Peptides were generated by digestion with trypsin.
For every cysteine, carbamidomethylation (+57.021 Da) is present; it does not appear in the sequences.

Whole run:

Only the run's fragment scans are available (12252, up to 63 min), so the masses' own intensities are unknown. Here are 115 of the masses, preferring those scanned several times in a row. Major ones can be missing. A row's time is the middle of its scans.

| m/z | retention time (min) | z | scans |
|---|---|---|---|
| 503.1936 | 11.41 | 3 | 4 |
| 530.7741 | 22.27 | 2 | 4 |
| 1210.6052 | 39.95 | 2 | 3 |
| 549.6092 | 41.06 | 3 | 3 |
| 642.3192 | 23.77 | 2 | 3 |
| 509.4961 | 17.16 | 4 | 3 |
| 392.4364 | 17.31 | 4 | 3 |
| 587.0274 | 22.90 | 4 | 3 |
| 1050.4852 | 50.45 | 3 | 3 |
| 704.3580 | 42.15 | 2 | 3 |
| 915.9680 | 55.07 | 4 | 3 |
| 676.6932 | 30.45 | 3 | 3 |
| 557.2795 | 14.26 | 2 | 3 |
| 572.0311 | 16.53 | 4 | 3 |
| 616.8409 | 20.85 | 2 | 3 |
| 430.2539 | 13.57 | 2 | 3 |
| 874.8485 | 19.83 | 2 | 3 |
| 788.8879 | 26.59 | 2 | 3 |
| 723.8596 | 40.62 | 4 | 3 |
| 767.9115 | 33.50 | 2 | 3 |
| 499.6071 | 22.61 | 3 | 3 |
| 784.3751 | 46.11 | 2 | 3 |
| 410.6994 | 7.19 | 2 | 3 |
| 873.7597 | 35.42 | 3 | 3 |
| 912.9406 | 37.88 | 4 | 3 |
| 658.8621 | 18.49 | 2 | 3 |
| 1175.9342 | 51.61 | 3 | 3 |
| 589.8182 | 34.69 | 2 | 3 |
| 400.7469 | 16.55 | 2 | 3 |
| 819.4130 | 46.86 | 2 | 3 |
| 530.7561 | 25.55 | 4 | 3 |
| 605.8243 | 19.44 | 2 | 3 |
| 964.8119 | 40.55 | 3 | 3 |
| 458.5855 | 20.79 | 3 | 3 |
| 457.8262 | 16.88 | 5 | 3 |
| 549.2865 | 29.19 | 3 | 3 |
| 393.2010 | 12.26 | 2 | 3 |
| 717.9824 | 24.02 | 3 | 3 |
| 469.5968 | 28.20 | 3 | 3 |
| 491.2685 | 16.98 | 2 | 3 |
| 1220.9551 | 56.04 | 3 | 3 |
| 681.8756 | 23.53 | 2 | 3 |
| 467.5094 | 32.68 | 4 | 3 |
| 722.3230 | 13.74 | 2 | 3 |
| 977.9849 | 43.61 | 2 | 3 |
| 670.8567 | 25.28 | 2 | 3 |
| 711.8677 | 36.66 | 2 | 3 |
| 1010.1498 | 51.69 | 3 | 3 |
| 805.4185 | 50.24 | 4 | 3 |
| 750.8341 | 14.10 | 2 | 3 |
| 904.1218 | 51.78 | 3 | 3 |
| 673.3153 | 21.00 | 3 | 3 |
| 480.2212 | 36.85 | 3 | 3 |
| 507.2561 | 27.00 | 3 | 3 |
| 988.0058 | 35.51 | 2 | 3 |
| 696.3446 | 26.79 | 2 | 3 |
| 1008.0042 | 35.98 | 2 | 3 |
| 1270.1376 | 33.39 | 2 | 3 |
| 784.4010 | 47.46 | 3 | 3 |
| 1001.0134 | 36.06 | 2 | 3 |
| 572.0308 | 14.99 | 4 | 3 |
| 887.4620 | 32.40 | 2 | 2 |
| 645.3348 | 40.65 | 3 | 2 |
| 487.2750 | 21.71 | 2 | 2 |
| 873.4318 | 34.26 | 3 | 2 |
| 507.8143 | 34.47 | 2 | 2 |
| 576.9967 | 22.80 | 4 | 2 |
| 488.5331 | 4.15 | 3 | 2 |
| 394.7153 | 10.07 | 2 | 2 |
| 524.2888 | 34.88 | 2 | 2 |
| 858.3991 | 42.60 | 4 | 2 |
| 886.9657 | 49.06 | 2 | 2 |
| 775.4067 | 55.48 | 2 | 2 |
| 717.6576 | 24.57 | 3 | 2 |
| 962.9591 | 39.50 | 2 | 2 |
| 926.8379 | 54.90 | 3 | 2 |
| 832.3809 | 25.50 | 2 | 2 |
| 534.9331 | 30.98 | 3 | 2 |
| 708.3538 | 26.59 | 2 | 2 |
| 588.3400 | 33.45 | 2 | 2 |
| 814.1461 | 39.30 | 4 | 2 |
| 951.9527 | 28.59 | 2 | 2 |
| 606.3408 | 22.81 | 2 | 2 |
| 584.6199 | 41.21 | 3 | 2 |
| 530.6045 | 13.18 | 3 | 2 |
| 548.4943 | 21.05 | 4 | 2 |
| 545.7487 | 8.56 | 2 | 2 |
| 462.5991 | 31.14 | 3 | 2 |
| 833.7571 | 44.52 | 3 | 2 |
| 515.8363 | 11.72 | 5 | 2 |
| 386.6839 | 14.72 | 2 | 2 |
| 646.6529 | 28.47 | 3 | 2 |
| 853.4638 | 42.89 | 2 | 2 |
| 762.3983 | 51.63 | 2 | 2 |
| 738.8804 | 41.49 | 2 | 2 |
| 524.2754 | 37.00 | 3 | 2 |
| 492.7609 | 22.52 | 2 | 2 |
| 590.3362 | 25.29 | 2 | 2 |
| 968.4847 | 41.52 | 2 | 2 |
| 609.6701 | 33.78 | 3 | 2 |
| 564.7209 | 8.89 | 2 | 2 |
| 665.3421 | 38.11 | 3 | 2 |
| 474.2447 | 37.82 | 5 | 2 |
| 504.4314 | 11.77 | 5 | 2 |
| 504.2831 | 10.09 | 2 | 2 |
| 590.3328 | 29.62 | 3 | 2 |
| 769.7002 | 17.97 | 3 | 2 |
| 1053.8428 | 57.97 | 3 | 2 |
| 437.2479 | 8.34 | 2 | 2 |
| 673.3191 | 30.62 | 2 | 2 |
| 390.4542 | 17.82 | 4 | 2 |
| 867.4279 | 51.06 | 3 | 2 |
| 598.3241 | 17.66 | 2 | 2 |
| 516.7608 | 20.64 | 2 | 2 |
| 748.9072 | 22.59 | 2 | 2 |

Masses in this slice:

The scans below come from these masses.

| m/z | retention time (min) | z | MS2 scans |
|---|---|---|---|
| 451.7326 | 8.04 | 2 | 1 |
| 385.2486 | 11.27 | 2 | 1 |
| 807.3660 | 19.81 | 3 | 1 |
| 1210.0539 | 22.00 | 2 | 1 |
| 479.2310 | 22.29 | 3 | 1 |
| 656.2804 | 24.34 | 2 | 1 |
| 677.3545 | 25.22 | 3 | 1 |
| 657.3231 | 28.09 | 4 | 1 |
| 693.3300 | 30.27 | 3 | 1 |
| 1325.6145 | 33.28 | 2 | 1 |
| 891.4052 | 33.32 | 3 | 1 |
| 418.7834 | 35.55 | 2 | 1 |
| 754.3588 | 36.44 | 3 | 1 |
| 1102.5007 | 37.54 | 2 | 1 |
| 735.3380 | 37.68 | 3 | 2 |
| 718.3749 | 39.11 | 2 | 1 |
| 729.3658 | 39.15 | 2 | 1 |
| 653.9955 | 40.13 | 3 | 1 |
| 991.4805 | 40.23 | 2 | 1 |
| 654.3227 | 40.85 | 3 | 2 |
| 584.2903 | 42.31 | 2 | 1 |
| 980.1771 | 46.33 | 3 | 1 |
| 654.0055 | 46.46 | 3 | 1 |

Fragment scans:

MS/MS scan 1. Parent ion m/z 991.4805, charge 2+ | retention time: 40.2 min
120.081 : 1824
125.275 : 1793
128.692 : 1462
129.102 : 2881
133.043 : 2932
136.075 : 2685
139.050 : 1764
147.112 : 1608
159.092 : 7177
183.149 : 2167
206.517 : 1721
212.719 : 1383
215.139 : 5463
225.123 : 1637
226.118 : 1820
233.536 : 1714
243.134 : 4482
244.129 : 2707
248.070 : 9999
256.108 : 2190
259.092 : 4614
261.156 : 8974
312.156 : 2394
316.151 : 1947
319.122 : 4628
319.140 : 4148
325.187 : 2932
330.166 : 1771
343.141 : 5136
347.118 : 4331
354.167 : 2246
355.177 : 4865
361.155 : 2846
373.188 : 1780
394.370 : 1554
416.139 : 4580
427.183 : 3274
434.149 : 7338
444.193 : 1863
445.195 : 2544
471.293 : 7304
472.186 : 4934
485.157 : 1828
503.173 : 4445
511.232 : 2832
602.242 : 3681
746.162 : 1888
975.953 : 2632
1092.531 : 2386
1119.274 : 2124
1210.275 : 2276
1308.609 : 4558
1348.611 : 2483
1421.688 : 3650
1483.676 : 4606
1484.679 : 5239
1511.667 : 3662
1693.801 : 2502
ID: IENGFLSESTFTYPLNK, carrying a sodium ion in place of a proton (+21.982 Da) at an undetermined site (40%); or something unlisted (60%)
Fragment annotation: 120.081 = imm(F); 129.102 = y1-H2O; 136.075 = imm(Y); 147.112 = y1; 215.139 = a2; 225.123 = b2-H2O; 243.134 = b2; 244.129 = y2-NH3; 261.156 = y2; 319.140 = internal NGF; 325.187 = internal PLN; 471.293 = y4; 1308.609 = y11; 1348.611 = b12; 1421.688 = y12; 1483.676 = a13; 1484.679 = a13 isotope; 1511.667 = b13

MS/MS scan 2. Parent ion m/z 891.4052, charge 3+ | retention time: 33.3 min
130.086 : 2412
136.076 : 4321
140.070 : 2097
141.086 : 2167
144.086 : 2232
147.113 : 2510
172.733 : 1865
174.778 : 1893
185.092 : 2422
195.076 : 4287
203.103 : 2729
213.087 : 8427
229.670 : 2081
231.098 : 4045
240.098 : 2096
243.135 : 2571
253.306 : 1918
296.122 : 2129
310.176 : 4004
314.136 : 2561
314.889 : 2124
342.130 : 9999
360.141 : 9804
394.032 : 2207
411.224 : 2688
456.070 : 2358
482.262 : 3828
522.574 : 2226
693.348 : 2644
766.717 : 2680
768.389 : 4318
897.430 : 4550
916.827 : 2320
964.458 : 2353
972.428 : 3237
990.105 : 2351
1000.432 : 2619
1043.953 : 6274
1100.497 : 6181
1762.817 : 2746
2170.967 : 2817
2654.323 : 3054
ID: ETEILSGSWTEQTYQEGTQATYK + a sodium ion in place of a proton (+21.982 Da) (site open) (90%)
Fragment annotation: 130.086 = y1-NH3; 136.076 = imm(Y); 147.113 = y1; 203.103 = a2; 213.087 = b2-H2O; 231.098 = b2; 243.135 = internal EI; 310.176 = y2; 342.130 = b3-H2O; 360.141 = b3; 411.224 = y3; 482.262 = y4; 693.348 = y6-H2O; 768.389 = y7; 897.430 = y8; 1000.432 = y17++; 1043.953 = y18++; 1100.497 = y19++

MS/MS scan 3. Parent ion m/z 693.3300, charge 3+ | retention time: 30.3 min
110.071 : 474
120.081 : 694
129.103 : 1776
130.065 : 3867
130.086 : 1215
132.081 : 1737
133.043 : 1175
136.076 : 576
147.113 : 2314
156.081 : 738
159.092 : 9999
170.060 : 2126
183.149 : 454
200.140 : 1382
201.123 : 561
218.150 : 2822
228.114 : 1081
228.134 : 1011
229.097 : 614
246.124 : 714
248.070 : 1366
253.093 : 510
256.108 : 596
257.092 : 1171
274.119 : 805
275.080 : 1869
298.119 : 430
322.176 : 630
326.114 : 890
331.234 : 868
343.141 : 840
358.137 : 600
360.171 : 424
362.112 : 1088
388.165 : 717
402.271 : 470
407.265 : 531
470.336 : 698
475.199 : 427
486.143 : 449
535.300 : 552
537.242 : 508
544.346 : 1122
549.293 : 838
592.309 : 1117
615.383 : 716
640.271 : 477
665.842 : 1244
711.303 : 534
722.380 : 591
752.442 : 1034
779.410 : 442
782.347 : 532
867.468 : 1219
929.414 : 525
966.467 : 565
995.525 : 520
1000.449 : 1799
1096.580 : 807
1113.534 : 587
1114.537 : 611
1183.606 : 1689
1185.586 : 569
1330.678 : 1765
ID: WSSCNIFSTQDHAAAAIAK (99%)
Fragment annotation: 110.071 = imm(H); 120.081 = imm(F); 129.103 = y1-H2O; 130.086 = y1-NH3; 133.043 = imm(C(cam)); 147.113 = y1; 159.092 = imm(W); 200.140 = y2-H2O; 201.123 = y2-NH3; 218.150 = y2; 228.134 = internal NI; 246.124 = a2; 248.070 = internal SC; 253.093 = internal DH; 256.108 = b2-H2O; 274.119 = b2; 275.080 = internal CN; 331.234 = y3; 343.141 = b3-H2O; 362.112 = internal SCN; 388.165 = internal CNI; 402.271 = y4; 475.199 = internal SCNI; 544.346 = y6; 592.309 = y12++; 615.383 = y7; 665.842 = y13++; 722.380 = y14++; 752.442 = y8; 779.410 = y15++; 867.468 = y9; 995.525 = y10; 1096.580 = y11; 1183.606 = y12; 1330.678 = y13

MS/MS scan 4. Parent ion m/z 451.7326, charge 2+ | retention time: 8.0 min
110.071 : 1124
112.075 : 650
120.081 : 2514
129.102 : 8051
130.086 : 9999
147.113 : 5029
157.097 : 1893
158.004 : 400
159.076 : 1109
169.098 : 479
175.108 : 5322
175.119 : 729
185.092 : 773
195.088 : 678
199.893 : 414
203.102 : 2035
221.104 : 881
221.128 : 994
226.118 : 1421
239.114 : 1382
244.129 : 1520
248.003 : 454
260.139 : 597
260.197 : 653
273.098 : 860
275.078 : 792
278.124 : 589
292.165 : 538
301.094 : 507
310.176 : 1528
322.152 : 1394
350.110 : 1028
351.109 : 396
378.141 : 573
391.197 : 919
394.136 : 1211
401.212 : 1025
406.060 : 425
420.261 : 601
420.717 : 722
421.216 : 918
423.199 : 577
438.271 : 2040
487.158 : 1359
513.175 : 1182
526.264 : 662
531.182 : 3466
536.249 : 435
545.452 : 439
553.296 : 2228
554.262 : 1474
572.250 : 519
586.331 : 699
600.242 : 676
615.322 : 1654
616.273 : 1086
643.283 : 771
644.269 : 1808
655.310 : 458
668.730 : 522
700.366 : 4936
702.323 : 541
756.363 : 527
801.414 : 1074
ID: TTFDKYK (99%)
Fragment annotation: 120.081 = imm(F); 129.102 = y1-H2O; 130.086 = y1-NH3; 147.113 = y1; 175.108 = a2; 185.092 = b2-H2O; 203.102 = b2; 244.129 = internal DK; 292.165 = y2-H2O; 310.176 = y2; 391.197 = internal FDK; 401.212 = y6++; 420.261 = y3-H2O; 438.271 = y3; 553.296 = y4; 554.262 = internal FDKY; 700.366 = y5; 756.363 = b6; 801.414 = y6

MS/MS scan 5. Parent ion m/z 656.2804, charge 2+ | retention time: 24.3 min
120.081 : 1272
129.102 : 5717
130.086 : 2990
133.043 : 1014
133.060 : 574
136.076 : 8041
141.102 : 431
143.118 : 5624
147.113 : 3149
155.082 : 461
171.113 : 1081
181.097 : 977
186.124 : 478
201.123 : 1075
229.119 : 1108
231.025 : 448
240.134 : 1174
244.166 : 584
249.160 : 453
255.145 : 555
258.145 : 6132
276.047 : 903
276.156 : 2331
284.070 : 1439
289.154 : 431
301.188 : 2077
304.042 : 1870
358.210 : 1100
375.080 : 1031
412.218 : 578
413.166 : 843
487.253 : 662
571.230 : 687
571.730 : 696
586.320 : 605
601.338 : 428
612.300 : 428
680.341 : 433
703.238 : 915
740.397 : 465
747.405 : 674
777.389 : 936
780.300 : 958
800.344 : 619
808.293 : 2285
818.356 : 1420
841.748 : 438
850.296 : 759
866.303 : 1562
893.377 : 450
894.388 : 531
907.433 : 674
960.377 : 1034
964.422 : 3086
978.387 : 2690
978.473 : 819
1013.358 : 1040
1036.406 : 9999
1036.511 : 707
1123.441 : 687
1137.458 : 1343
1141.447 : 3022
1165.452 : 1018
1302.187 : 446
ID: GLYCYELDEK, carrying a sodium ion in place of a proton (+21.982 Da) at an undetermined site (90%)
Fragment annotation: 129.102 = y1-H2O; 130.086 = y1-NH3; 133.043 = imm(C(cam)); 136.076 = imm(Y); 143.118 = a2; 147.113 = y1; 171.113 = b2; 258.145 = y2-H2O; 276.156 = y2; 413.166 = y3; 571.230 = y8++; 571.730 = y8++ isotope; 800.344 = y6-H2O; 818.356 = y6; 960.377 = y7-H2O; 978.387 = y7; 1036.406 = b8; 1123.441 = y8-H2O; 1137.458 = a9; 1141.447 = y8; 1165.452 = b9

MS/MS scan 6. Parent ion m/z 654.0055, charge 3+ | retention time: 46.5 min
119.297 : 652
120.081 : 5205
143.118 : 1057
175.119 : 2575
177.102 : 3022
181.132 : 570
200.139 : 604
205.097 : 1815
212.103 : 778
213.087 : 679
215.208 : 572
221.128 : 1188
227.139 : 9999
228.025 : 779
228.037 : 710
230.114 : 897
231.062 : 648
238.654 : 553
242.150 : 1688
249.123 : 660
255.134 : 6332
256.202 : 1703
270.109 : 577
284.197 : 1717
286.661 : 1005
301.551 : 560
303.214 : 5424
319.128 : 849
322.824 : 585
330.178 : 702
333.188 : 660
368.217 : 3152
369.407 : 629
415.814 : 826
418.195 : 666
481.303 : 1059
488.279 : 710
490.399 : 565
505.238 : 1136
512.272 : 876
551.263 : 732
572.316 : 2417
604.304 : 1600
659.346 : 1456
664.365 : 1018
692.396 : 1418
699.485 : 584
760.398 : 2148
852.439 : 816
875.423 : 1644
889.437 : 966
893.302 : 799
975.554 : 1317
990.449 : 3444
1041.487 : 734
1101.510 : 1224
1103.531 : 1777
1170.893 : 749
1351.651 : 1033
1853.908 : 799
ID: [+26.0157]-EVLLQTFLDDTSPGDKR (90%)
Fragment annotation: 120.081 = imm(F); 175.119 = y1; 212.103 = internal QT-H2O; 221.128 = internal TF-CO; 227.139 = a2; 230.114 = internal QT; 231.062 = internal DD; 242.150 = internal LQ; 249.123 = internal TF; 255.134 = b2; 270.109 = internal PGD; 286.661 = y5++; 303.214 = y2; 330.178 = y6++; 368.217 = b3; 481.303 = b4; 572.316 = y5; 659.346 = y6; 692.396 = b6-H2O; 760.398 = y7; 875.423 = y8; 990.449 = y9; 1103.531 = y10; 1351.651 = y12

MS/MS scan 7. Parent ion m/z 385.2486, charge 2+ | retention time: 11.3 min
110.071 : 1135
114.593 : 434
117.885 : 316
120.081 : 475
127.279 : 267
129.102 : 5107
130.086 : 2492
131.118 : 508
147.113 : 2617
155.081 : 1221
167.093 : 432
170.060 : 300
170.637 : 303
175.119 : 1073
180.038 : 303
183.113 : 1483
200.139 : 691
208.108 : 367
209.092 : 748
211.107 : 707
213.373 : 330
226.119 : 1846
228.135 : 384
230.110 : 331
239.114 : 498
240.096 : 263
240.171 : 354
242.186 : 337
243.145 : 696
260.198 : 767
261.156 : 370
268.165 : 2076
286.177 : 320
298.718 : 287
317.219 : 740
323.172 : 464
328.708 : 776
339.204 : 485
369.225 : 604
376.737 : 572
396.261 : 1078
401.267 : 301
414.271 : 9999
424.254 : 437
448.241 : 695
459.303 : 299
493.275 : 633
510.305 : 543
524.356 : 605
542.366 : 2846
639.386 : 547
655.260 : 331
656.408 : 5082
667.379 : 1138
ID: LNKPGLK (99%)
Fragment annotation: 129.102 = y1-H2O; 130.086 = y1-NH3; 147.113 = y1; 155.081 = internal PG; 200.139 = a2; 211.107 = b2-NH3; 228.135 = b2; 242.186 = y2-H2O; 243.145 = internal NK; 260.198 = y2; 268.165 = internal PGL; 317.219 = y3; 328.708 = y6++; 339.204 = b3-NH3; 376.737 = prec-NH3++; 396.261 = y4-H2O; 414.271 = y4; 493.275 = b5-NH3; 510.305 = b5; 542.366 = y5; 639.386 = y6-NH3; 656.408 = y6

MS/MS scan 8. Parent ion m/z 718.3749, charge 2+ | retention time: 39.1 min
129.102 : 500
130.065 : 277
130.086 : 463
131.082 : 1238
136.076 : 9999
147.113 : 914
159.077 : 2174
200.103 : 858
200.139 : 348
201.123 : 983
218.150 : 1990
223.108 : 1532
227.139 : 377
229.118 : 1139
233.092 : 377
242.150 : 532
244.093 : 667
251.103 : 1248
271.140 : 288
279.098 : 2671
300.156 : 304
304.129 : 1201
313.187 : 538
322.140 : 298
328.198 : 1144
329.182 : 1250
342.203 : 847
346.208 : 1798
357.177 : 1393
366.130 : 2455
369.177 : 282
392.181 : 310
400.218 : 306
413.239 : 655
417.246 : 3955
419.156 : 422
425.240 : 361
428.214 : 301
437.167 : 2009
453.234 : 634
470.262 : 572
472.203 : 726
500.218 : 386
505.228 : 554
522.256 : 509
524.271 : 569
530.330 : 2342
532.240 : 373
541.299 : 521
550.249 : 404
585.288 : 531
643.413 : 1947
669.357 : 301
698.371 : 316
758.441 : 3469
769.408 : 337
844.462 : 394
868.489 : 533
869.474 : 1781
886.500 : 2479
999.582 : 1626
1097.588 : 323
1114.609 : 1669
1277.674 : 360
ID: ASYDLQDLLAQAK (99%)
Fragment annotation: 129.102 = y1-H2O; 130.086 = y1-NH3; 131.082 = a2; 136.076 = imm(Y); 147.113 = y1; 159.077 = b2; 200.103 = internal AQ; 200.139 = y2-H2O; 201.123 = y2-NH3; 218.150 = y2; 223.108 = internal SY-CO; 229.118 = internal DL; 233.092 = internal SY-H2O; 242.150 = internal LQ; 244.093 = internal QD; 251.103 = internal SY; 271.140 = internal AQA; 279.098 = internal YD; 304.129 = b3-H2O; 313.187 = internal LAQ; 322.140 = b3; 328.198 = y3-H2O; 329.182 = y3-NH3; 342.203 = internal DLL; 346.208 = y3; 357.177 = internal DLQ; 366.130 = internal SYD; 392.181 = internal YDL; 400.218 = y4-NH3; 413.239 = internal DLLA; 417.246 = y4; 419.156 = b4-H2O; 437.167 = b4; 470.262 = internal LQDL; 472.203 = internal DLQD; 522.256 = a5; 530.330 = y5; 532.240 = b5-H2O; 550.249 = b5; 643.413 = y6; 758.441 = y7; 868.489 = y8-H2O; 869.474 = y8-NH3; 886.500 = y8; 999.582 = y9; 1097.588 = y10-NH3; 1114.609 = y10; 1277.674 = y11

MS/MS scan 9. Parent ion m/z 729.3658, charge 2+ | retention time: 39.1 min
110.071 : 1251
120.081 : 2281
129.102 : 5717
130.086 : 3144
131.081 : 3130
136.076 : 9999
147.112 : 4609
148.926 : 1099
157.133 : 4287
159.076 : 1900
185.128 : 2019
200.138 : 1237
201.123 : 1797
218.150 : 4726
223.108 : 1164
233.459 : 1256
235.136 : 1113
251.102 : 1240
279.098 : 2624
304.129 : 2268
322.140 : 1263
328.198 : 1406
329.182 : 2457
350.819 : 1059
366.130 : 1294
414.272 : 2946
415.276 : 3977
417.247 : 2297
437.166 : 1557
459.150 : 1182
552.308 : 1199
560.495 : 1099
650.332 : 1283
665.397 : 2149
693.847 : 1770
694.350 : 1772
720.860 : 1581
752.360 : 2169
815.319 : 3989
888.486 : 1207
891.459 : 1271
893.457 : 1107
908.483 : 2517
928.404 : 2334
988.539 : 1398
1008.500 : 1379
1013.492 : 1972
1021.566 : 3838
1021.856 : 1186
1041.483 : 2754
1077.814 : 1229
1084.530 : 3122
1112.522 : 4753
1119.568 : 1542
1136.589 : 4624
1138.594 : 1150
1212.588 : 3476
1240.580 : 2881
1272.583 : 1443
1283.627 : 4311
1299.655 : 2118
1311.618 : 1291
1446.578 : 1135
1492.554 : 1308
Compared with scan 8, this peptide measures about 21.98 Da heavier. The peaks in common include that scan's b2, b3, b4, y1, y2 and y4. Moved by the same mass: scan 8's y8 to 908.483, y9 to 1021.566, y10 to 1136.589, y11 to 1299.655.
ID: ASYDLQDLLAQAK and a sodium ion in place of a proton (+21.982 Da), position not fixed by the fragments (90%)
Fragment annotation: 129.102 = y1-H2O; 130.086 = y1-NH3; 131.081 = a2; 136.076 = imm(Y); 147.112 = y1; 157.133 = internal LA-CO; 159.076 = b2; 185.128 = internal LA; 200.138 = y2-H2O; 201.123 = y2-NH3; 218.150 = y2; 223.108 = internal SY-CO; 251.102 = internal SY; 279.098 = internal YD; 304.129 = b3-H2O; 322.140 = b3; 328.198 = y3-H2O; 329.182 = y3-NH3; 366.130 = internal SYD; 417.247 = y4; 437.166 = b4; 650.332 = y11++; 693.847 = y12++; 694.350 = y12++ isotope; 815.319 = b7; 891.459 = y8-NH3; 908.483 = y8; 928.404 = b8; 1013.492 = a9; 1021.566 = y9; 1041.483 = b9; 1084.530 = a10; 1112.522 = b10; 1119.568 = y10-NH3; 1136.589 = y10; 1212.588 = a11; 1240.580 = b11; 1283.627 = a12; 1299.655 = y11; 1311.618 = b12

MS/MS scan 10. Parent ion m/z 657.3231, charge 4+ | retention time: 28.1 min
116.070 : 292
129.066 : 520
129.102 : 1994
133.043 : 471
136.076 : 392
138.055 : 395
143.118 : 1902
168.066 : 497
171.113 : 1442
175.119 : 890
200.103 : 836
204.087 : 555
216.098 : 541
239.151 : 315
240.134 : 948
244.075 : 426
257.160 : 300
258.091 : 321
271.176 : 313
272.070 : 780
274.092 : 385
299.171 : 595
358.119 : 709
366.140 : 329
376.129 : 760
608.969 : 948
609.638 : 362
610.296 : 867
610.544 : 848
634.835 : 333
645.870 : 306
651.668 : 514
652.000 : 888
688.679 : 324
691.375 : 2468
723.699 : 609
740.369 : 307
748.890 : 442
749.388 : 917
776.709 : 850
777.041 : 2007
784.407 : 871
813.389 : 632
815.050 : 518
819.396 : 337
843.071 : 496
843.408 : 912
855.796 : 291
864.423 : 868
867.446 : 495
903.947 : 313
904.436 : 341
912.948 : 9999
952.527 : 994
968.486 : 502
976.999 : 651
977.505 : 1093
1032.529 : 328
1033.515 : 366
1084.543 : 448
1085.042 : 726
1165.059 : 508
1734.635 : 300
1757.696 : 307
ID: VAQCSQKPCADICRPGFTYVLR (99%)
Fragment annotation: 133.043 = imm(C(cam)); 136.076 = imm(Y); 143.118 = a2; 171.113 = b2; 175.119 = y1; 200.103 = internal AQ; 216.098 = internal SQ; 257.160 = internal QK; 258.091 = internal PC; 271.176 = a3; 299.171 = b3; 358.119 = internal QCS-H2O; 376.129 = internal QCS; 608.969 = y15+++; 634.835 = y10++; 651.668 = y16+++; 652.000 = y16+++ isotope; 691.375 = y11++; 740.369 = y12-NH3++; 748.890 = y12++; 776.709 = y19+++; 777.041 = y19+++ isotope; 784.407 = y13++; 819.396 = y20+++; 843.071 = y21+++; 843.408 = y21+++ isotope; 864.423 = y14++; 903.947 = y15-H2O++; 904.436 = y15-NH3++; 912.948 = y15++; 952.527 = y8; 968.486 = y16-NH3++; 976.999 = y16++; 977.505 = y16++ isotope; 1084.543 = y18++; 1085.042 = y18++ isotope

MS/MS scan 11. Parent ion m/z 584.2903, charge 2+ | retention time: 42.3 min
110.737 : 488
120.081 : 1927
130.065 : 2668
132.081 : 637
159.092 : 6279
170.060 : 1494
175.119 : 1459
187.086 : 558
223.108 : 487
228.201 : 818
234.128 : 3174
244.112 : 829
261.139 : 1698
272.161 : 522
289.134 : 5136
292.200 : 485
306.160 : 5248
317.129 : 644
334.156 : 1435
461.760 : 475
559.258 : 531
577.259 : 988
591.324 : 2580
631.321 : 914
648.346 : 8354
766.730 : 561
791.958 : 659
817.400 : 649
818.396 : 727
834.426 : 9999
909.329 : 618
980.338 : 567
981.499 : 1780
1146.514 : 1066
ID: WFWGPTAFR (99%)
Fragment annotation: 120.081 = imm(F); 159.092 = imm(W); 175.119 = y1; 306.160 = a2; 334.156 = b2; 577.259 = b4; 591.324 = y5; 631.321 = y6-NH3; 648.346 = y6; 817.400 = y7-NH3; 834.426 = y7; 981.499 = y8

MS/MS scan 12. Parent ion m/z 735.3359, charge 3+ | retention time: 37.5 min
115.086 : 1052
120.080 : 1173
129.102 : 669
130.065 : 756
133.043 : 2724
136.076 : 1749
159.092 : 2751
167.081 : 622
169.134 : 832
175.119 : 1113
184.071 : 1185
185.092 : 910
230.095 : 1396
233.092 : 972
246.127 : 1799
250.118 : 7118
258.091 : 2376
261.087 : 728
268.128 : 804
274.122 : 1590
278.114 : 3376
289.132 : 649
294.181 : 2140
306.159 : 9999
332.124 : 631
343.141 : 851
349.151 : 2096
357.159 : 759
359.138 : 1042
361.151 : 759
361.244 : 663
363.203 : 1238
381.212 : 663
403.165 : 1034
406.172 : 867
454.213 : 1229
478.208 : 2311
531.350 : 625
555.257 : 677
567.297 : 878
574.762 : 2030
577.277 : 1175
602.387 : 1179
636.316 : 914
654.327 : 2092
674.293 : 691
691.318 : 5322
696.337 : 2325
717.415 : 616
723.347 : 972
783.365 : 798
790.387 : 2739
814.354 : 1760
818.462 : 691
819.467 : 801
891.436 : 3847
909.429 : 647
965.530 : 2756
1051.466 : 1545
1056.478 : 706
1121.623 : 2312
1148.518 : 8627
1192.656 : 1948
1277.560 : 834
ID: WSSPPVCLEPCTVNVGDMR (99%)
Fragment annotation: 133.043 = imm(C(cam)); 159.092 = imm(W); 167.081 = internal SP-H2O; 175.119 = y1; 185.092 = internal SP; 230.095 = internal PC-CO; 246.127 = a2; 258.091 = internal PC; 274.122 = b2; 289.132 = y2-NH3; 294.181 = internal PPV; 306.159 = y2; 343.141 = b3-H2O; 357.159 = internal PVC; 359.138 = internal PCT; 361.151 = b3; 381.212 = internal SPPV; 403.165 = internal CLE; 454.213 = internal PPVC; 478.208 = y4; 555.257 = b5; 567.297 = internal PPVCL; 574.762 = y10++; 577.277 = y5; 636.316 = b6-H2O; 654.327 = b6; 674.293 = y6-NH3; 691.318 = y6; 696.337 = internal PPVCLE; 790.387 = y7; 814.354 = b7; 891.436 = y8; 909.429 = b8-H2O; 1051.466 = y9; 1056.478 = b9; 1148.518 = y10; 1277.560 = y11
Probably co-isolated: NYAGVFTDAGLTLK, charge 2, m/z 735.38; its peaks: 278.114 = b2; 349.151 = b3; 361.244 = y3; 406.172 = b4; 531.350 = y5; 602.387 = y6; 717.415 = y7; 818.462 = y8; 965.530 = y9; 1121.623 = y11; 1192.656 = y12

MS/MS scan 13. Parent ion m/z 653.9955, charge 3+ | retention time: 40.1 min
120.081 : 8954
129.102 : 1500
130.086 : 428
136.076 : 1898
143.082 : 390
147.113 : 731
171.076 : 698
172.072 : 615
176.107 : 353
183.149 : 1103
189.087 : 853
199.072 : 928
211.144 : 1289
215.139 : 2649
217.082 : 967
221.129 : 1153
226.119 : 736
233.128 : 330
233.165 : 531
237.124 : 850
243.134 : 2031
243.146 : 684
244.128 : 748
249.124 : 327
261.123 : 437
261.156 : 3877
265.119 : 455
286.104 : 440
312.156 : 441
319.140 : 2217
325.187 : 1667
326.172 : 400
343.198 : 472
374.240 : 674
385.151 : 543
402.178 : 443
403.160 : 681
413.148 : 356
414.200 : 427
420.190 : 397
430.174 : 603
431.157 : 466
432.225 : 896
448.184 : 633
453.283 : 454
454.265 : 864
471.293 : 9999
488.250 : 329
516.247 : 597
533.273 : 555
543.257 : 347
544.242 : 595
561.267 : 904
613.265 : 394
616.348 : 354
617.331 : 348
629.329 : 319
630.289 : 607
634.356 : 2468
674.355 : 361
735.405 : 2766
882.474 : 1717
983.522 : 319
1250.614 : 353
ID: IENGFLSESTFTYPLNK (99%)
Fragment annotation: 120.081 = imm(F); 129.102 = y1-H2O; 130.086 = y1-NH3; 136.076 = imm(Y); 147.113 = y1; 171.076 = internal ST-H2O; 172.072 = internal NG; 183.149 = internal PL-CO; 189.087 = internal ST; 199.072 = internal SE-H2O; 211.144 = internal PL; 215.139 = a2; 217.082 = internal SE; 221.129 = internal TF-CO; 233.128 = internal YP-CO; 237.124 = internal TY-CO; 243.134 = b2; 243.146 = y2-H2O; 244.128 = y2-NH3; 249.124 = internal TF; 261.123 = internal YP; 261.156 = y2; 265.119 = internal TY; 319.140 = internal NGF; 325.187 = internal PLN; 374.240 = y3; 414.200 = b4; 432.225 = internal NGFL; 448.184 = internal ENGF; 453.283 = y4-H2O; 454.265 = y4-NH3; 471.293 = y4; 488.250 = internal YPLN; 533.273 = a5; 543.257 = b5-H2O; 544.242 = b5-NH3; 561.267 = b5; 617.331 = y5-NH3; 634.356 = y5; 674.355 = b6; 735.405 = y6; 882.474 = y7; 983.522 = y8

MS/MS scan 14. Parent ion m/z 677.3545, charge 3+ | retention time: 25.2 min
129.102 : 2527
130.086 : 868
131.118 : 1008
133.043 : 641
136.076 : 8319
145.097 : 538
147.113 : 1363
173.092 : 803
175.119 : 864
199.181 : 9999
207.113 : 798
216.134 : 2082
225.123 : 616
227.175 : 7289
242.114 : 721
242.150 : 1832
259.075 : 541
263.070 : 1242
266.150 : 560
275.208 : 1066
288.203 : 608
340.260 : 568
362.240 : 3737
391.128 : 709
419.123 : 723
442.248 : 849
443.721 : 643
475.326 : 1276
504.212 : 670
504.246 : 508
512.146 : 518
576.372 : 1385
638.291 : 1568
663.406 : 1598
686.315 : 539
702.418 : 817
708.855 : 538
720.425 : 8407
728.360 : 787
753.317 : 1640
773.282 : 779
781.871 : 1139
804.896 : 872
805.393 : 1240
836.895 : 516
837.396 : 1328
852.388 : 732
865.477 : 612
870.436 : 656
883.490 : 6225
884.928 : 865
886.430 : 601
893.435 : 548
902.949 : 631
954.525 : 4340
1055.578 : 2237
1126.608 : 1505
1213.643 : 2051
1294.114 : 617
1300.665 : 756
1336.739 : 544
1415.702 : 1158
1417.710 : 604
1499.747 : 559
ID: LLLQM[+15.9949]DSSATAYGSTISKK (99%)
Fragment annotation: 129.102 = y1-H2O; 130.086 = y1-NH3; 136.076 = imm(Y); 145.097 = internal AT-CO; 147.113 = y1; 173.092 = internal AT; 199.181 = a2; 216.134 = internal SK; 227.175 = b2; 242.150 = internal LQ; 263.070 = internal M[+15.9949]D; 275.208 = y2; 340.260 = b3; 362.240 = y3; 391.128 = internal QM[+15.9949]D; 442.248 = y8++; 475.326 = y4; 504.212 = internal LQM[+15.9949]D; 576.372 = y5; 663.406 = y6; 702.418 = y7-H2O; 720.425 = y7; 781.871 = y15++; 836.895 = y16-H2O++; 837.396 = y16-NH3++; 865.477 = y8-H2O; 883.490 = y8; 886.430 = b8-H2O; 893.435 = y17-H2O++; 954.525 = y9; 1055.578 = y10; 1126.608 = y11; 1213.643 = y12; 1300.665 = y13; 1415.702 = y14

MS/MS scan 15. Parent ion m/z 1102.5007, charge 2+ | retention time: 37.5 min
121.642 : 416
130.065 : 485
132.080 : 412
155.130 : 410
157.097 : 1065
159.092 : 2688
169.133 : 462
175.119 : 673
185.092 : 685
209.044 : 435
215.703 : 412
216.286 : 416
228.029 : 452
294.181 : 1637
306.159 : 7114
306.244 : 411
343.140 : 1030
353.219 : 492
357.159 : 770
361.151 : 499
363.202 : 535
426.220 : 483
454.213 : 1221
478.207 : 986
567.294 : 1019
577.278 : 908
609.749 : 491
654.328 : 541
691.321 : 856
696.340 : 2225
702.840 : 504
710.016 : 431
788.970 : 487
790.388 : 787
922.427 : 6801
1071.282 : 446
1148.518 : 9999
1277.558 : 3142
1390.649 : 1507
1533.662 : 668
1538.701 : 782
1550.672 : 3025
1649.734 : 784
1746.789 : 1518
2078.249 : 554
The same neutral mass as scan 12, at another charge and at about the same time. Recurring here: scan 12's y1, y2, y4, y5, y6, y7, y10 and y11.
ID: WSSPPVCLEPCTVNVGDMR (99%)
Fragment annotation: 157.097 = internal VG; 159.092 = imm(W); 175.119 = y1; 185.092 = internal SP; 294.181 = internal PPV; 306.159 = y2; 343.140 = b3-H2O; 357.159 = internal PVC; 361.151 = b3; 454.213 = internal PPVC; 478.207 = y4; 567.294 = internal PPVCL; 577.278 = y5; 654.328 = b6; 691.321 = y6; 696.340 = internal PPVCLE; 790.388 = y7; 922.427 = y16++; 1148.518 = y10; 1277.558 = y11; 1390.649 = y12; 1533.662 = y13-NH3; 1550.672 = y13; 1649.734 = y14; 1746.789 = y15

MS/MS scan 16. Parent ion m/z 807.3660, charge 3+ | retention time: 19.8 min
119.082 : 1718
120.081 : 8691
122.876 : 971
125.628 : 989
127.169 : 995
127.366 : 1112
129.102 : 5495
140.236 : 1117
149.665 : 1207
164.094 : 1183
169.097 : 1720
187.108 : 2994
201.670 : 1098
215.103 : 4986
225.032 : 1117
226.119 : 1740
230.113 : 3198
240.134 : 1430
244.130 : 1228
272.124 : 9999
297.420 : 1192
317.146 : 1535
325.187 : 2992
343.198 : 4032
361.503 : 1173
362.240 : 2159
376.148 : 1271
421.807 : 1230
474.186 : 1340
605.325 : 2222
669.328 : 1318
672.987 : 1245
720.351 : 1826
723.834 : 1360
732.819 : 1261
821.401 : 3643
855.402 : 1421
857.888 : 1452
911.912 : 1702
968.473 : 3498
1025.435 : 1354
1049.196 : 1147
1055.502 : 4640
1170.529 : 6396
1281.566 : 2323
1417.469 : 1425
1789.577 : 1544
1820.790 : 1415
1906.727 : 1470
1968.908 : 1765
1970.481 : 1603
ID: VDGVTQSSSNFQN[+0.9840]SFTDQDSKK (99%)
Fragment annotation: 120.081 = imm(F); 129.102 = y1-H2O; 187.108 = a2; 215.103 = b2; 230.113 = internal TQ; 244.130 = a3; 272.124 = b3; 317.146 = internal TQS; 362.240 = y3; 376.148 = internal SSSN; 605.325 = y5; 669.328 = b7-H2O; 720.351 = y6; 821.401 = y7; 968.473 = y8; 1055.502 = y9; 1170.529 = y10; 1281.566 = y11-NH3; 1820.790 = y16

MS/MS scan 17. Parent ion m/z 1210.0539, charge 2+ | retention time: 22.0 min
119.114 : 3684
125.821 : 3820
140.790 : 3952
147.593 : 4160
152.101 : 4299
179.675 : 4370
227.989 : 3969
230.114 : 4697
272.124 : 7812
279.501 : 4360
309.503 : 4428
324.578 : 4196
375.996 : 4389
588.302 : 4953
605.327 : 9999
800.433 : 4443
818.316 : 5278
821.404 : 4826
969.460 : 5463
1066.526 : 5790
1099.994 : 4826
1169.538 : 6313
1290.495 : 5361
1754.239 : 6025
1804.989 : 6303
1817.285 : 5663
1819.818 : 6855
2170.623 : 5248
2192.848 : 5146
Relative to scan 16, this peptide measures about 0.98 Da lighter. Recurring here: scan 16's b3, y5 and y7. Moved by the same mass: that scan's y10 to 1169.538, y16 to 1819.818.
ID: VDGVTQSSSNFQNSFTDQDSKK (60%); or something unlisted (40%)
Fragment annotation: 272.124 = b3; 588.302 = y5-NH3; 605.327 = y5; 821.404 = y7; 1169.538 = y10; 1819.818 = y16

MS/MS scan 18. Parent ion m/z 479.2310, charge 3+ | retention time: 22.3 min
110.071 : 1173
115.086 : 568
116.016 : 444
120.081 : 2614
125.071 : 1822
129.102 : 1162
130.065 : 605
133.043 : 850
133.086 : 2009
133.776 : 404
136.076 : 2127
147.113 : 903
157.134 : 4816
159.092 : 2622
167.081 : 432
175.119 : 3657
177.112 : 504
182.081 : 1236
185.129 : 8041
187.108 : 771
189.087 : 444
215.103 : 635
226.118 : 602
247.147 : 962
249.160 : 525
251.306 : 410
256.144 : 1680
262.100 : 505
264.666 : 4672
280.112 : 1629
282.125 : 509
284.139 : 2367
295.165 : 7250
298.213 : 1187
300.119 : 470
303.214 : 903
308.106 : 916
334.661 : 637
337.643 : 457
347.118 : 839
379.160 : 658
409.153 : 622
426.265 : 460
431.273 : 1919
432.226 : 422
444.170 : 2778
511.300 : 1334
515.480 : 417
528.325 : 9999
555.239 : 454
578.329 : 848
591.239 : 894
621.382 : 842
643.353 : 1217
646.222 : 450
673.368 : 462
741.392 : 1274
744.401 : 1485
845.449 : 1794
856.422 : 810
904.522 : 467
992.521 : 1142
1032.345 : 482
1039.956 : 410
ID: PWCFTTDPQKR (90%)
Fragment annotation: 120.081 = imm(F); 133.043 = imm(C(cam)); 159.092 = imm(W); 175.119 = y1; 226.118 = internal PQ; 256.144 = a2; 264.666 = y4++; 280.112 = internal CF-CO; 284.139 = b2; 303.214 = y2; 308.106 = internal CF; 347.118 = internal WC; 409.153 = internal CFT; 431.273 = y3; 444.170 = b3; 511.300 = y4-NH3; 528.325 = y4; 591.239 = b4; 643.353 = y5; 744.401 = y6; 845.449 = y7; 992.521 = y8

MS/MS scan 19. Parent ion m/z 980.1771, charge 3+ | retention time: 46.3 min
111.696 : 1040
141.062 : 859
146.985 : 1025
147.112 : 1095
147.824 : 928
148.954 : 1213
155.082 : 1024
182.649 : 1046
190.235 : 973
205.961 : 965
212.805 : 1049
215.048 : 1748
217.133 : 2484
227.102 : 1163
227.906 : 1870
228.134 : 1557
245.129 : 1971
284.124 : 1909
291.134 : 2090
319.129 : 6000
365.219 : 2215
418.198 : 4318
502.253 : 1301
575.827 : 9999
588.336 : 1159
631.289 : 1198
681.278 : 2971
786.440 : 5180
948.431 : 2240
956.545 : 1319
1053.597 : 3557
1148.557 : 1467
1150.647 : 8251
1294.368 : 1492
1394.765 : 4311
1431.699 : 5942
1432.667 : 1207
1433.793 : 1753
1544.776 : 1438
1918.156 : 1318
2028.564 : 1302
ID: ACPSHQPGISLGPELPFPPGLPTVDNIK (90%)
Fragment annotation: 147.112 = y1; 155.082 = internal PG; 217.133 = internal PF-CO; 227.102 = internal PE; 228.134 = internal NI; 245.129 = internal PF; 284.124 = internal GPE; 365.219 = internal PPGL; 575.827 = y11++; 588.336 = y5; 681.278 = b6; 786.440 = y7; 948.431 = b9; 956.545 = y9; 1053.597 = y10; 1148.557 = b11; 1150.647 = y11; 1394.765 = y13; 1544.776 = b15

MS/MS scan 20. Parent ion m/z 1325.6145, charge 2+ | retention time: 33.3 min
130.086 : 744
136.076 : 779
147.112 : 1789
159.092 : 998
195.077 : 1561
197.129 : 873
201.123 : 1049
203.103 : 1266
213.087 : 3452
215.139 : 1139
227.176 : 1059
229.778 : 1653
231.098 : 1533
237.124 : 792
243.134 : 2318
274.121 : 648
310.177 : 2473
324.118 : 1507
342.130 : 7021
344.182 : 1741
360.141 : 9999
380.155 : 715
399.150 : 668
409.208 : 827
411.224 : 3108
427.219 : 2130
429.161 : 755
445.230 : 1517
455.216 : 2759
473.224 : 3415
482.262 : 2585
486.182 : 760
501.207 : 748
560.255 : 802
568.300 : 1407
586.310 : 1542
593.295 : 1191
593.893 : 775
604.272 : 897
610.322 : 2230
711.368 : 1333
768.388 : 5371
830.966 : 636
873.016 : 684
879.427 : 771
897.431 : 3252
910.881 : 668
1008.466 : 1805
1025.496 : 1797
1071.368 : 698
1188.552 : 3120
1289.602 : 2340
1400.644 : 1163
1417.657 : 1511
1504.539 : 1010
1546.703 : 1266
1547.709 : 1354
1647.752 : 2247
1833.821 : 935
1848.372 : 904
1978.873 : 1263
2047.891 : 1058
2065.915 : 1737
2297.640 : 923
Against scan 2, the neutral mass is about 21.98 Da lighter. Shared peaks include that scan's b2, b3, y1, y2, y3, y4, y7 and y8.
ID: ETEILSGSWTEQTYQEGTQATYK (99%)
Fragment annotation: 130.086 = y1-NH3; 136.076 = imm(Y); 147.112 = y1; 159.092 = imm(W); 201.123 = internal LS; 203.103 = a2; 213.087 = b2-H2O; 215.139 = internal EI-CO; 227.176 = internal IL; 231.098 = b2; 243.134 = internal EI; 274.121 = internal SW; 310.177 = y2; 342.130 = b3-H2O; 344.182 = internal TEI; 360.141 = b3; 411.224 = y3; 445.230 = a4; 455.216 = b4-H2O; 473.224 = b4; 482.262 = y4; 568.300 = b5-H2O; 586.310 = b5; 593.295 = y5-NH3; 610.322 = y5; 711.368 = y6; 768.388 = y7; 879.427 = y8-H2O; 897.431 = y8; 1008.466 = y9-NH3; 1025.496 = y9; 1188.552 = y10; 1289.602 = y11; 1400.644 = y12-NH3; 1417.657 = y12; 1546.703 = y13; 1547.709 = y13 isotope; 1647.752 = y14; 1833.821 = y15; 2047.891 = y18-NH3

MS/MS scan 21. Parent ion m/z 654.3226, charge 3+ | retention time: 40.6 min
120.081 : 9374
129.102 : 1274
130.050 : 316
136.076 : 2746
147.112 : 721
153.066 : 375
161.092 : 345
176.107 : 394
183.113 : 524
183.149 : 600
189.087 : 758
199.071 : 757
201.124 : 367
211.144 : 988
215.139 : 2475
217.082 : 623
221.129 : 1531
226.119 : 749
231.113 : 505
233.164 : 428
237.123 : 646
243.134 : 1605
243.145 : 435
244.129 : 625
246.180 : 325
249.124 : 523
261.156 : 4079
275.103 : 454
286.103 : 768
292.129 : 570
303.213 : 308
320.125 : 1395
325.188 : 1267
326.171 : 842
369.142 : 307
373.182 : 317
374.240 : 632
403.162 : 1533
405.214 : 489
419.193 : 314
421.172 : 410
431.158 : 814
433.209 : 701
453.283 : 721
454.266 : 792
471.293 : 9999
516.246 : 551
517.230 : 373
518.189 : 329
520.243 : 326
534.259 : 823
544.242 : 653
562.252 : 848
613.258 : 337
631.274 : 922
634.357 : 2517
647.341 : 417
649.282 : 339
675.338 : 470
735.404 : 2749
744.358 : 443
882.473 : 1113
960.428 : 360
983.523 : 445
Compared with scan 13, this peptide measures about 0.98 Da heavier. Recurring here: scan 13's y1, y2, y3, y4, y5, y6, y7 and y8. Shifted by that mass: scan 13's b5 to 562.252, b6 to 675.338.
ID: IEN[+0.9840]GFLSESTFTYPLNK (95%)
Fragment annotation: 120.081 = imm(F); 129.102 = y1-H2O; 136.076 = imm(Y); 147.112 = y1; 161.092 = internal ST-CO; 183.113 = internal LS-H2O; 183.149 = internal PL-CO; 189.087 = internal ST; 199.071 = internal SE-H2O; 201.124 = internal LS; 211.144 = internal PL; 215.139 = a2; 217.082 = internal SE; 221.129 = internal TF-CO; 231.113 = internal TF-H2O; 243.134 = b2; 243.145 = y2-H2O; 244.129 = y2-NH3; 249.124 = internal TF; 261.156 = y2; 320.125 = internal N[+0.9840]GF; 325.188 = internal PLN; 374.240 = y3; 405.214 = internal GFLS; 433.209 = internal N[+0.9840]GFL; 453.283 = y4-H2O; 454.266 = y4-NH3; 471.293 = y4; 534.259 = a5; 544.242 = b5-H2O; 562.252 = b5; 634.357 = y5; 647.341 = a6; 675.338 = b6; 735.404 = y6; 744.358 = b7-H2O; 882.473 = y7; 960.428 = b9-H2O; 983.523 = y8

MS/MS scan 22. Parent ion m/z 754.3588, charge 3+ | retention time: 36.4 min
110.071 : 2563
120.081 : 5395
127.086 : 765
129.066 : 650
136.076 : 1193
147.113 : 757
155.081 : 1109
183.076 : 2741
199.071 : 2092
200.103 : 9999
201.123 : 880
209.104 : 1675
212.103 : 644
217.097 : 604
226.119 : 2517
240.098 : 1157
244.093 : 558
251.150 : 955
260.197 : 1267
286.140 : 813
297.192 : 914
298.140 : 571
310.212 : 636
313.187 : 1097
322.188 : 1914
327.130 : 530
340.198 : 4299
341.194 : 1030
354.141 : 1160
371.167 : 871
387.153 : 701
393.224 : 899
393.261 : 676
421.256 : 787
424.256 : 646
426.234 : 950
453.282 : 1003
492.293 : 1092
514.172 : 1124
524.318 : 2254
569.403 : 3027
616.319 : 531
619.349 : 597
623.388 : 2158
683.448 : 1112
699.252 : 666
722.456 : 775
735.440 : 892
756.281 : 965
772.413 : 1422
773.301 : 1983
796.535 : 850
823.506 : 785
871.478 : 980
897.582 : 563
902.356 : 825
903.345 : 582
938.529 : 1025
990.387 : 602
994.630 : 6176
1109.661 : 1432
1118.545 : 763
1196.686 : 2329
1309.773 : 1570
ID: QQNCQGGFSSTQDTVVALHAL (90%)
Fragment annotation: 110.071 = imm(H); 120.081 = imm(F); 240.098 = b2-NH3; 322.188 = y3-H2O; 340.198 = y3; 354.141 = b3-NH3; 371.167 = b3; 393.224 = internal ALHA; 421.256 = internal VALH; 453.282 = y4; 514.172 = b4-NH3; 524.318 = y5; 623.388 = y6; 699.252 = b6-NH3; 722.456 = y7; 756.281 = b7-NH3; 773.301 = b7; 823.506 = y8; 902.356 = b8-H2O; 903.345 = b8-NH3; 938.529 = y9

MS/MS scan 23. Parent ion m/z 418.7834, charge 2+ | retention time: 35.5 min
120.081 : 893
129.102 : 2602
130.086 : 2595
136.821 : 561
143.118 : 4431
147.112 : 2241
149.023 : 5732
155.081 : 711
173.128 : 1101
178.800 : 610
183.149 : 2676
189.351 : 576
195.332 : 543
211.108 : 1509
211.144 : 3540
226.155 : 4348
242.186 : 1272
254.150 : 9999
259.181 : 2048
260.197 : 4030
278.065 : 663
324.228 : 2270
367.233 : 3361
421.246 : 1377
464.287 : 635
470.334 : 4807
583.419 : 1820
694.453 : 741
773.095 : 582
ID: [+26.0157]-VQIPILK (90%)
Fragment annotation: 129.102 = y1-H2O; 130.086 = y1-NH3; 147.112 = y1; 183.149 = internal IP-CO; 211.144 = internal IP; 226.155 = a2; 242.186 = y2-H2O; 254.150 = b2; 260.197 = y2; 324.228 = internal IPI; 367.233 = b3; 464.287 = b4; 470.334 = y4; 583.419 = y5; 694.453 = y6-NH3

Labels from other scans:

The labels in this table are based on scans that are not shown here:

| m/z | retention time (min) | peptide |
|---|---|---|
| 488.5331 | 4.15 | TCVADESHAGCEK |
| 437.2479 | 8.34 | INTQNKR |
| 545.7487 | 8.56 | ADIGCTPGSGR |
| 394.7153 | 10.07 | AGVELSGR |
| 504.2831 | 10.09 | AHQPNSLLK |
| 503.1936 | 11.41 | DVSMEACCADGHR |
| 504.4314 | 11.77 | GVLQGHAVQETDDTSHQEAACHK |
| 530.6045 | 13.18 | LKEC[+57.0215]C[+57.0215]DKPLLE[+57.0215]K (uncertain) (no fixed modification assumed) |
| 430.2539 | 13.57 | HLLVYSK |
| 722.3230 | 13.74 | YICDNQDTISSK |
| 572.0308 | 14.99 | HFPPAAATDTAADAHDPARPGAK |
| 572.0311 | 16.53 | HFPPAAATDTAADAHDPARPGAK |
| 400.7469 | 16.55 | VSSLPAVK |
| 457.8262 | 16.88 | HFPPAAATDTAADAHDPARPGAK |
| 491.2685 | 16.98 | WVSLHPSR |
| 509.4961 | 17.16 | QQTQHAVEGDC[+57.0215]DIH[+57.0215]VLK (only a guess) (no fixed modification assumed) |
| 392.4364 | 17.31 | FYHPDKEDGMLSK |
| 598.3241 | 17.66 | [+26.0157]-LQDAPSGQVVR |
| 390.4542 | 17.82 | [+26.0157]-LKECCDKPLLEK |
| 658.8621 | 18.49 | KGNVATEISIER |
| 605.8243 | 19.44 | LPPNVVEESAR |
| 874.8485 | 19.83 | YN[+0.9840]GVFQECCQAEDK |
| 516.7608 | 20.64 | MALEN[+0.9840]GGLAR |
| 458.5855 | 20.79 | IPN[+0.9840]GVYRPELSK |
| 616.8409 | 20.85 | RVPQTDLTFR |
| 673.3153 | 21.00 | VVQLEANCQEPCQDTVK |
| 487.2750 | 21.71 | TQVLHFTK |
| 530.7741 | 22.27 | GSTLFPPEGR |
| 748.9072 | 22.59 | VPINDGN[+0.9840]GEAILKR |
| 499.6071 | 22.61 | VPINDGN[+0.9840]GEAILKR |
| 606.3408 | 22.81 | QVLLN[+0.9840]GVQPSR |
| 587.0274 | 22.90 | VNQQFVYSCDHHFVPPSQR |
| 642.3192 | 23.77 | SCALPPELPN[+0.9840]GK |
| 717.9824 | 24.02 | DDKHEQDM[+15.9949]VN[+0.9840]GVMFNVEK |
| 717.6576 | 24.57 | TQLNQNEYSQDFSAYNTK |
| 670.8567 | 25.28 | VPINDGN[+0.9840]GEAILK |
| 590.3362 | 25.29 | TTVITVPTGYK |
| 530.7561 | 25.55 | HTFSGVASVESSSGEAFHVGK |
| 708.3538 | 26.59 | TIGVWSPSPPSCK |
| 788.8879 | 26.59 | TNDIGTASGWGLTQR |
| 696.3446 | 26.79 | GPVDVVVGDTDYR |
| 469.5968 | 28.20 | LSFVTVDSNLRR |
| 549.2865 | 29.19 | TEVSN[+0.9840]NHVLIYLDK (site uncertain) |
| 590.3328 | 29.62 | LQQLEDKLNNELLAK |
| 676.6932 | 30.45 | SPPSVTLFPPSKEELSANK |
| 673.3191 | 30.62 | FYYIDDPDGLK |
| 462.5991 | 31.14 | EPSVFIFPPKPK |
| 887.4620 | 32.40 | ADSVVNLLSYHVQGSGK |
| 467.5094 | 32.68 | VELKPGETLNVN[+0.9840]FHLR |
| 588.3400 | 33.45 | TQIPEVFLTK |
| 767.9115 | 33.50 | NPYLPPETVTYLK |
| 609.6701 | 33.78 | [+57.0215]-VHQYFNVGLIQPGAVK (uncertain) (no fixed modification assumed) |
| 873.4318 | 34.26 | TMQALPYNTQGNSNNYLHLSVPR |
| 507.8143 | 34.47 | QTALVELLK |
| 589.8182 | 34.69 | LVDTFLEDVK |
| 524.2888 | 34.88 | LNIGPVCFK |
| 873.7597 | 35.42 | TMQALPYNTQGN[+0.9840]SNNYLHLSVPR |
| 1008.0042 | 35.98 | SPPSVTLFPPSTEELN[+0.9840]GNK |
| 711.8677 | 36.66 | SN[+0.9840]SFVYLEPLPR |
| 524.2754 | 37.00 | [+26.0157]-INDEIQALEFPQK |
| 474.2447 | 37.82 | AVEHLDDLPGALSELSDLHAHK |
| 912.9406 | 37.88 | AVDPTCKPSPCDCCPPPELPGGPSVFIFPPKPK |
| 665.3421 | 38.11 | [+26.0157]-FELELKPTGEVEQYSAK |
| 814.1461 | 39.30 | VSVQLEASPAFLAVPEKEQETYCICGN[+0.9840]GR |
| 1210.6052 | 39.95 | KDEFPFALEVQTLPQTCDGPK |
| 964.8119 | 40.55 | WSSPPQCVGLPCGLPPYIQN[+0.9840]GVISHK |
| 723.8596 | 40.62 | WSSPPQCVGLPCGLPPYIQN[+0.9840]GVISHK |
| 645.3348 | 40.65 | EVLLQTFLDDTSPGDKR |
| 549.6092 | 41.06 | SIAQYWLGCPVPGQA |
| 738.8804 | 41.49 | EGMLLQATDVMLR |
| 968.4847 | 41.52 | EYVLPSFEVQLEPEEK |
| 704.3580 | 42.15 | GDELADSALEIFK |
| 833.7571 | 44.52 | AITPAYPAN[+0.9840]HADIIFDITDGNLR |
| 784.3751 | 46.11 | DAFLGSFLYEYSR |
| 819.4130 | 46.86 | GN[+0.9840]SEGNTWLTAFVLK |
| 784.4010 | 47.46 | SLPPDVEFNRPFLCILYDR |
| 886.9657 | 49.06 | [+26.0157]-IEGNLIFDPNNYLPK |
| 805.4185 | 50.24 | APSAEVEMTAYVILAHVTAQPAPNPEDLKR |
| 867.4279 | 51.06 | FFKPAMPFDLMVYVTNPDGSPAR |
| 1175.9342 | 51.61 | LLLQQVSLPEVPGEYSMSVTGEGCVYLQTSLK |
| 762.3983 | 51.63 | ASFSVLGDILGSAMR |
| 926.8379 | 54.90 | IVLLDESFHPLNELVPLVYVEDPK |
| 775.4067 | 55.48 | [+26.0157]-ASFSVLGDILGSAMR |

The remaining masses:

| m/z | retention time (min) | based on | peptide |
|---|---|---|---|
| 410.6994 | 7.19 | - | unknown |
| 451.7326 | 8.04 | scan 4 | TTFDKYK |
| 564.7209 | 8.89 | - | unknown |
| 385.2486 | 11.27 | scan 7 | LNKPGLK |
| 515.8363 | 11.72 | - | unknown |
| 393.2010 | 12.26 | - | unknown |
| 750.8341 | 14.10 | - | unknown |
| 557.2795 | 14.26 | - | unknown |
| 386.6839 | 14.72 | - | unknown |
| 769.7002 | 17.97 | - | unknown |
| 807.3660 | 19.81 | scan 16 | VDGVTQSSSNFQN[+0.9840]SFTDQDSKK |
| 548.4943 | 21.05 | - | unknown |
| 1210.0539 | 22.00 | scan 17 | VDGVTQSSSNFQNSFTDQDSKK (uncertain) |
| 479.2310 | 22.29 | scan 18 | PWCFTTDPQKR |
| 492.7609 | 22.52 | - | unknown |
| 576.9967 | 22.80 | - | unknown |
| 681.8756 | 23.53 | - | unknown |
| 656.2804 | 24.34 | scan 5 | GLYCYELDEK, carrying a sodium ion in place of a proton (+21.982 Da) at an undetermined site |
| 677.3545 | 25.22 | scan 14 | LLLQM[+15.9949]DSSATAYGSTISKK |
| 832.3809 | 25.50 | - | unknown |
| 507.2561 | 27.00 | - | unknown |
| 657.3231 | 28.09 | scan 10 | VAQCSQKPCADICRPGFTYVLR |
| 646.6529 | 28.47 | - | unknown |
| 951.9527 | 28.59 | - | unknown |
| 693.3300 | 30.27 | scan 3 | WSSCNIFSTQDHAAAAIAK |
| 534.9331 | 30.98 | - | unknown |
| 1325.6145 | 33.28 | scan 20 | ETEILSGSWTEQTYQEGTQATYK |
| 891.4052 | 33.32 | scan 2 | ETEILSGSWTEQTYQEGTQATYK with a sodium ion in place of a proton (+21.982 Da) (unlocalised) |
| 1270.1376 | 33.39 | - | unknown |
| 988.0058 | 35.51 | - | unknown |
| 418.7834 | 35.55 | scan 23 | [+26.0157]-VQIPILK |
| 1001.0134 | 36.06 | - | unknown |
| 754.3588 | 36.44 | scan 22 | QQNCQGGFSSTQDTVVALHAL |
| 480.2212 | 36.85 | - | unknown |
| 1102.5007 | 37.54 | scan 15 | WSSPPVCLEPCTVNVGDMR |
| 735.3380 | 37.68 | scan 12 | WSSPPVCLEPCTVNVGDMR |
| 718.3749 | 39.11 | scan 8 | ASYDLQDLLAQAK |
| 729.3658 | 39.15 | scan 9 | ASYDLQDLLAQAK with a sodium ion in place of a proton (+21.982 Da) (unlocalised) |
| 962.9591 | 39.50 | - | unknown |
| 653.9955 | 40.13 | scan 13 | IENGFLSESTFTYPLNK |
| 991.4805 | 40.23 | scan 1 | IENGFLSESTFTYPLNK plus a sodium ion in place of a proton (+21.982 Da), site not determined (only a guess) |
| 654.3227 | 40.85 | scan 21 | IEN[+0.9840]GFLSESTFTYPLNK |
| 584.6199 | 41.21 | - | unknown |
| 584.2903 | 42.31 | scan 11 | WFWGPTAFR |
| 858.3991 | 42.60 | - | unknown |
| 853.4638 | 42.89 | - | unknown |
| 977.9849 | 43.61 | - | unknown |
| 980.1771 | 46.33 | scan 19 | ACPSHQPGISLGPELPFPPGLPTVDNIK |
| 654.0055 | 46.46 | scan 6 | [+26.0157]-EVLLQTFLDDTSPGDKR |
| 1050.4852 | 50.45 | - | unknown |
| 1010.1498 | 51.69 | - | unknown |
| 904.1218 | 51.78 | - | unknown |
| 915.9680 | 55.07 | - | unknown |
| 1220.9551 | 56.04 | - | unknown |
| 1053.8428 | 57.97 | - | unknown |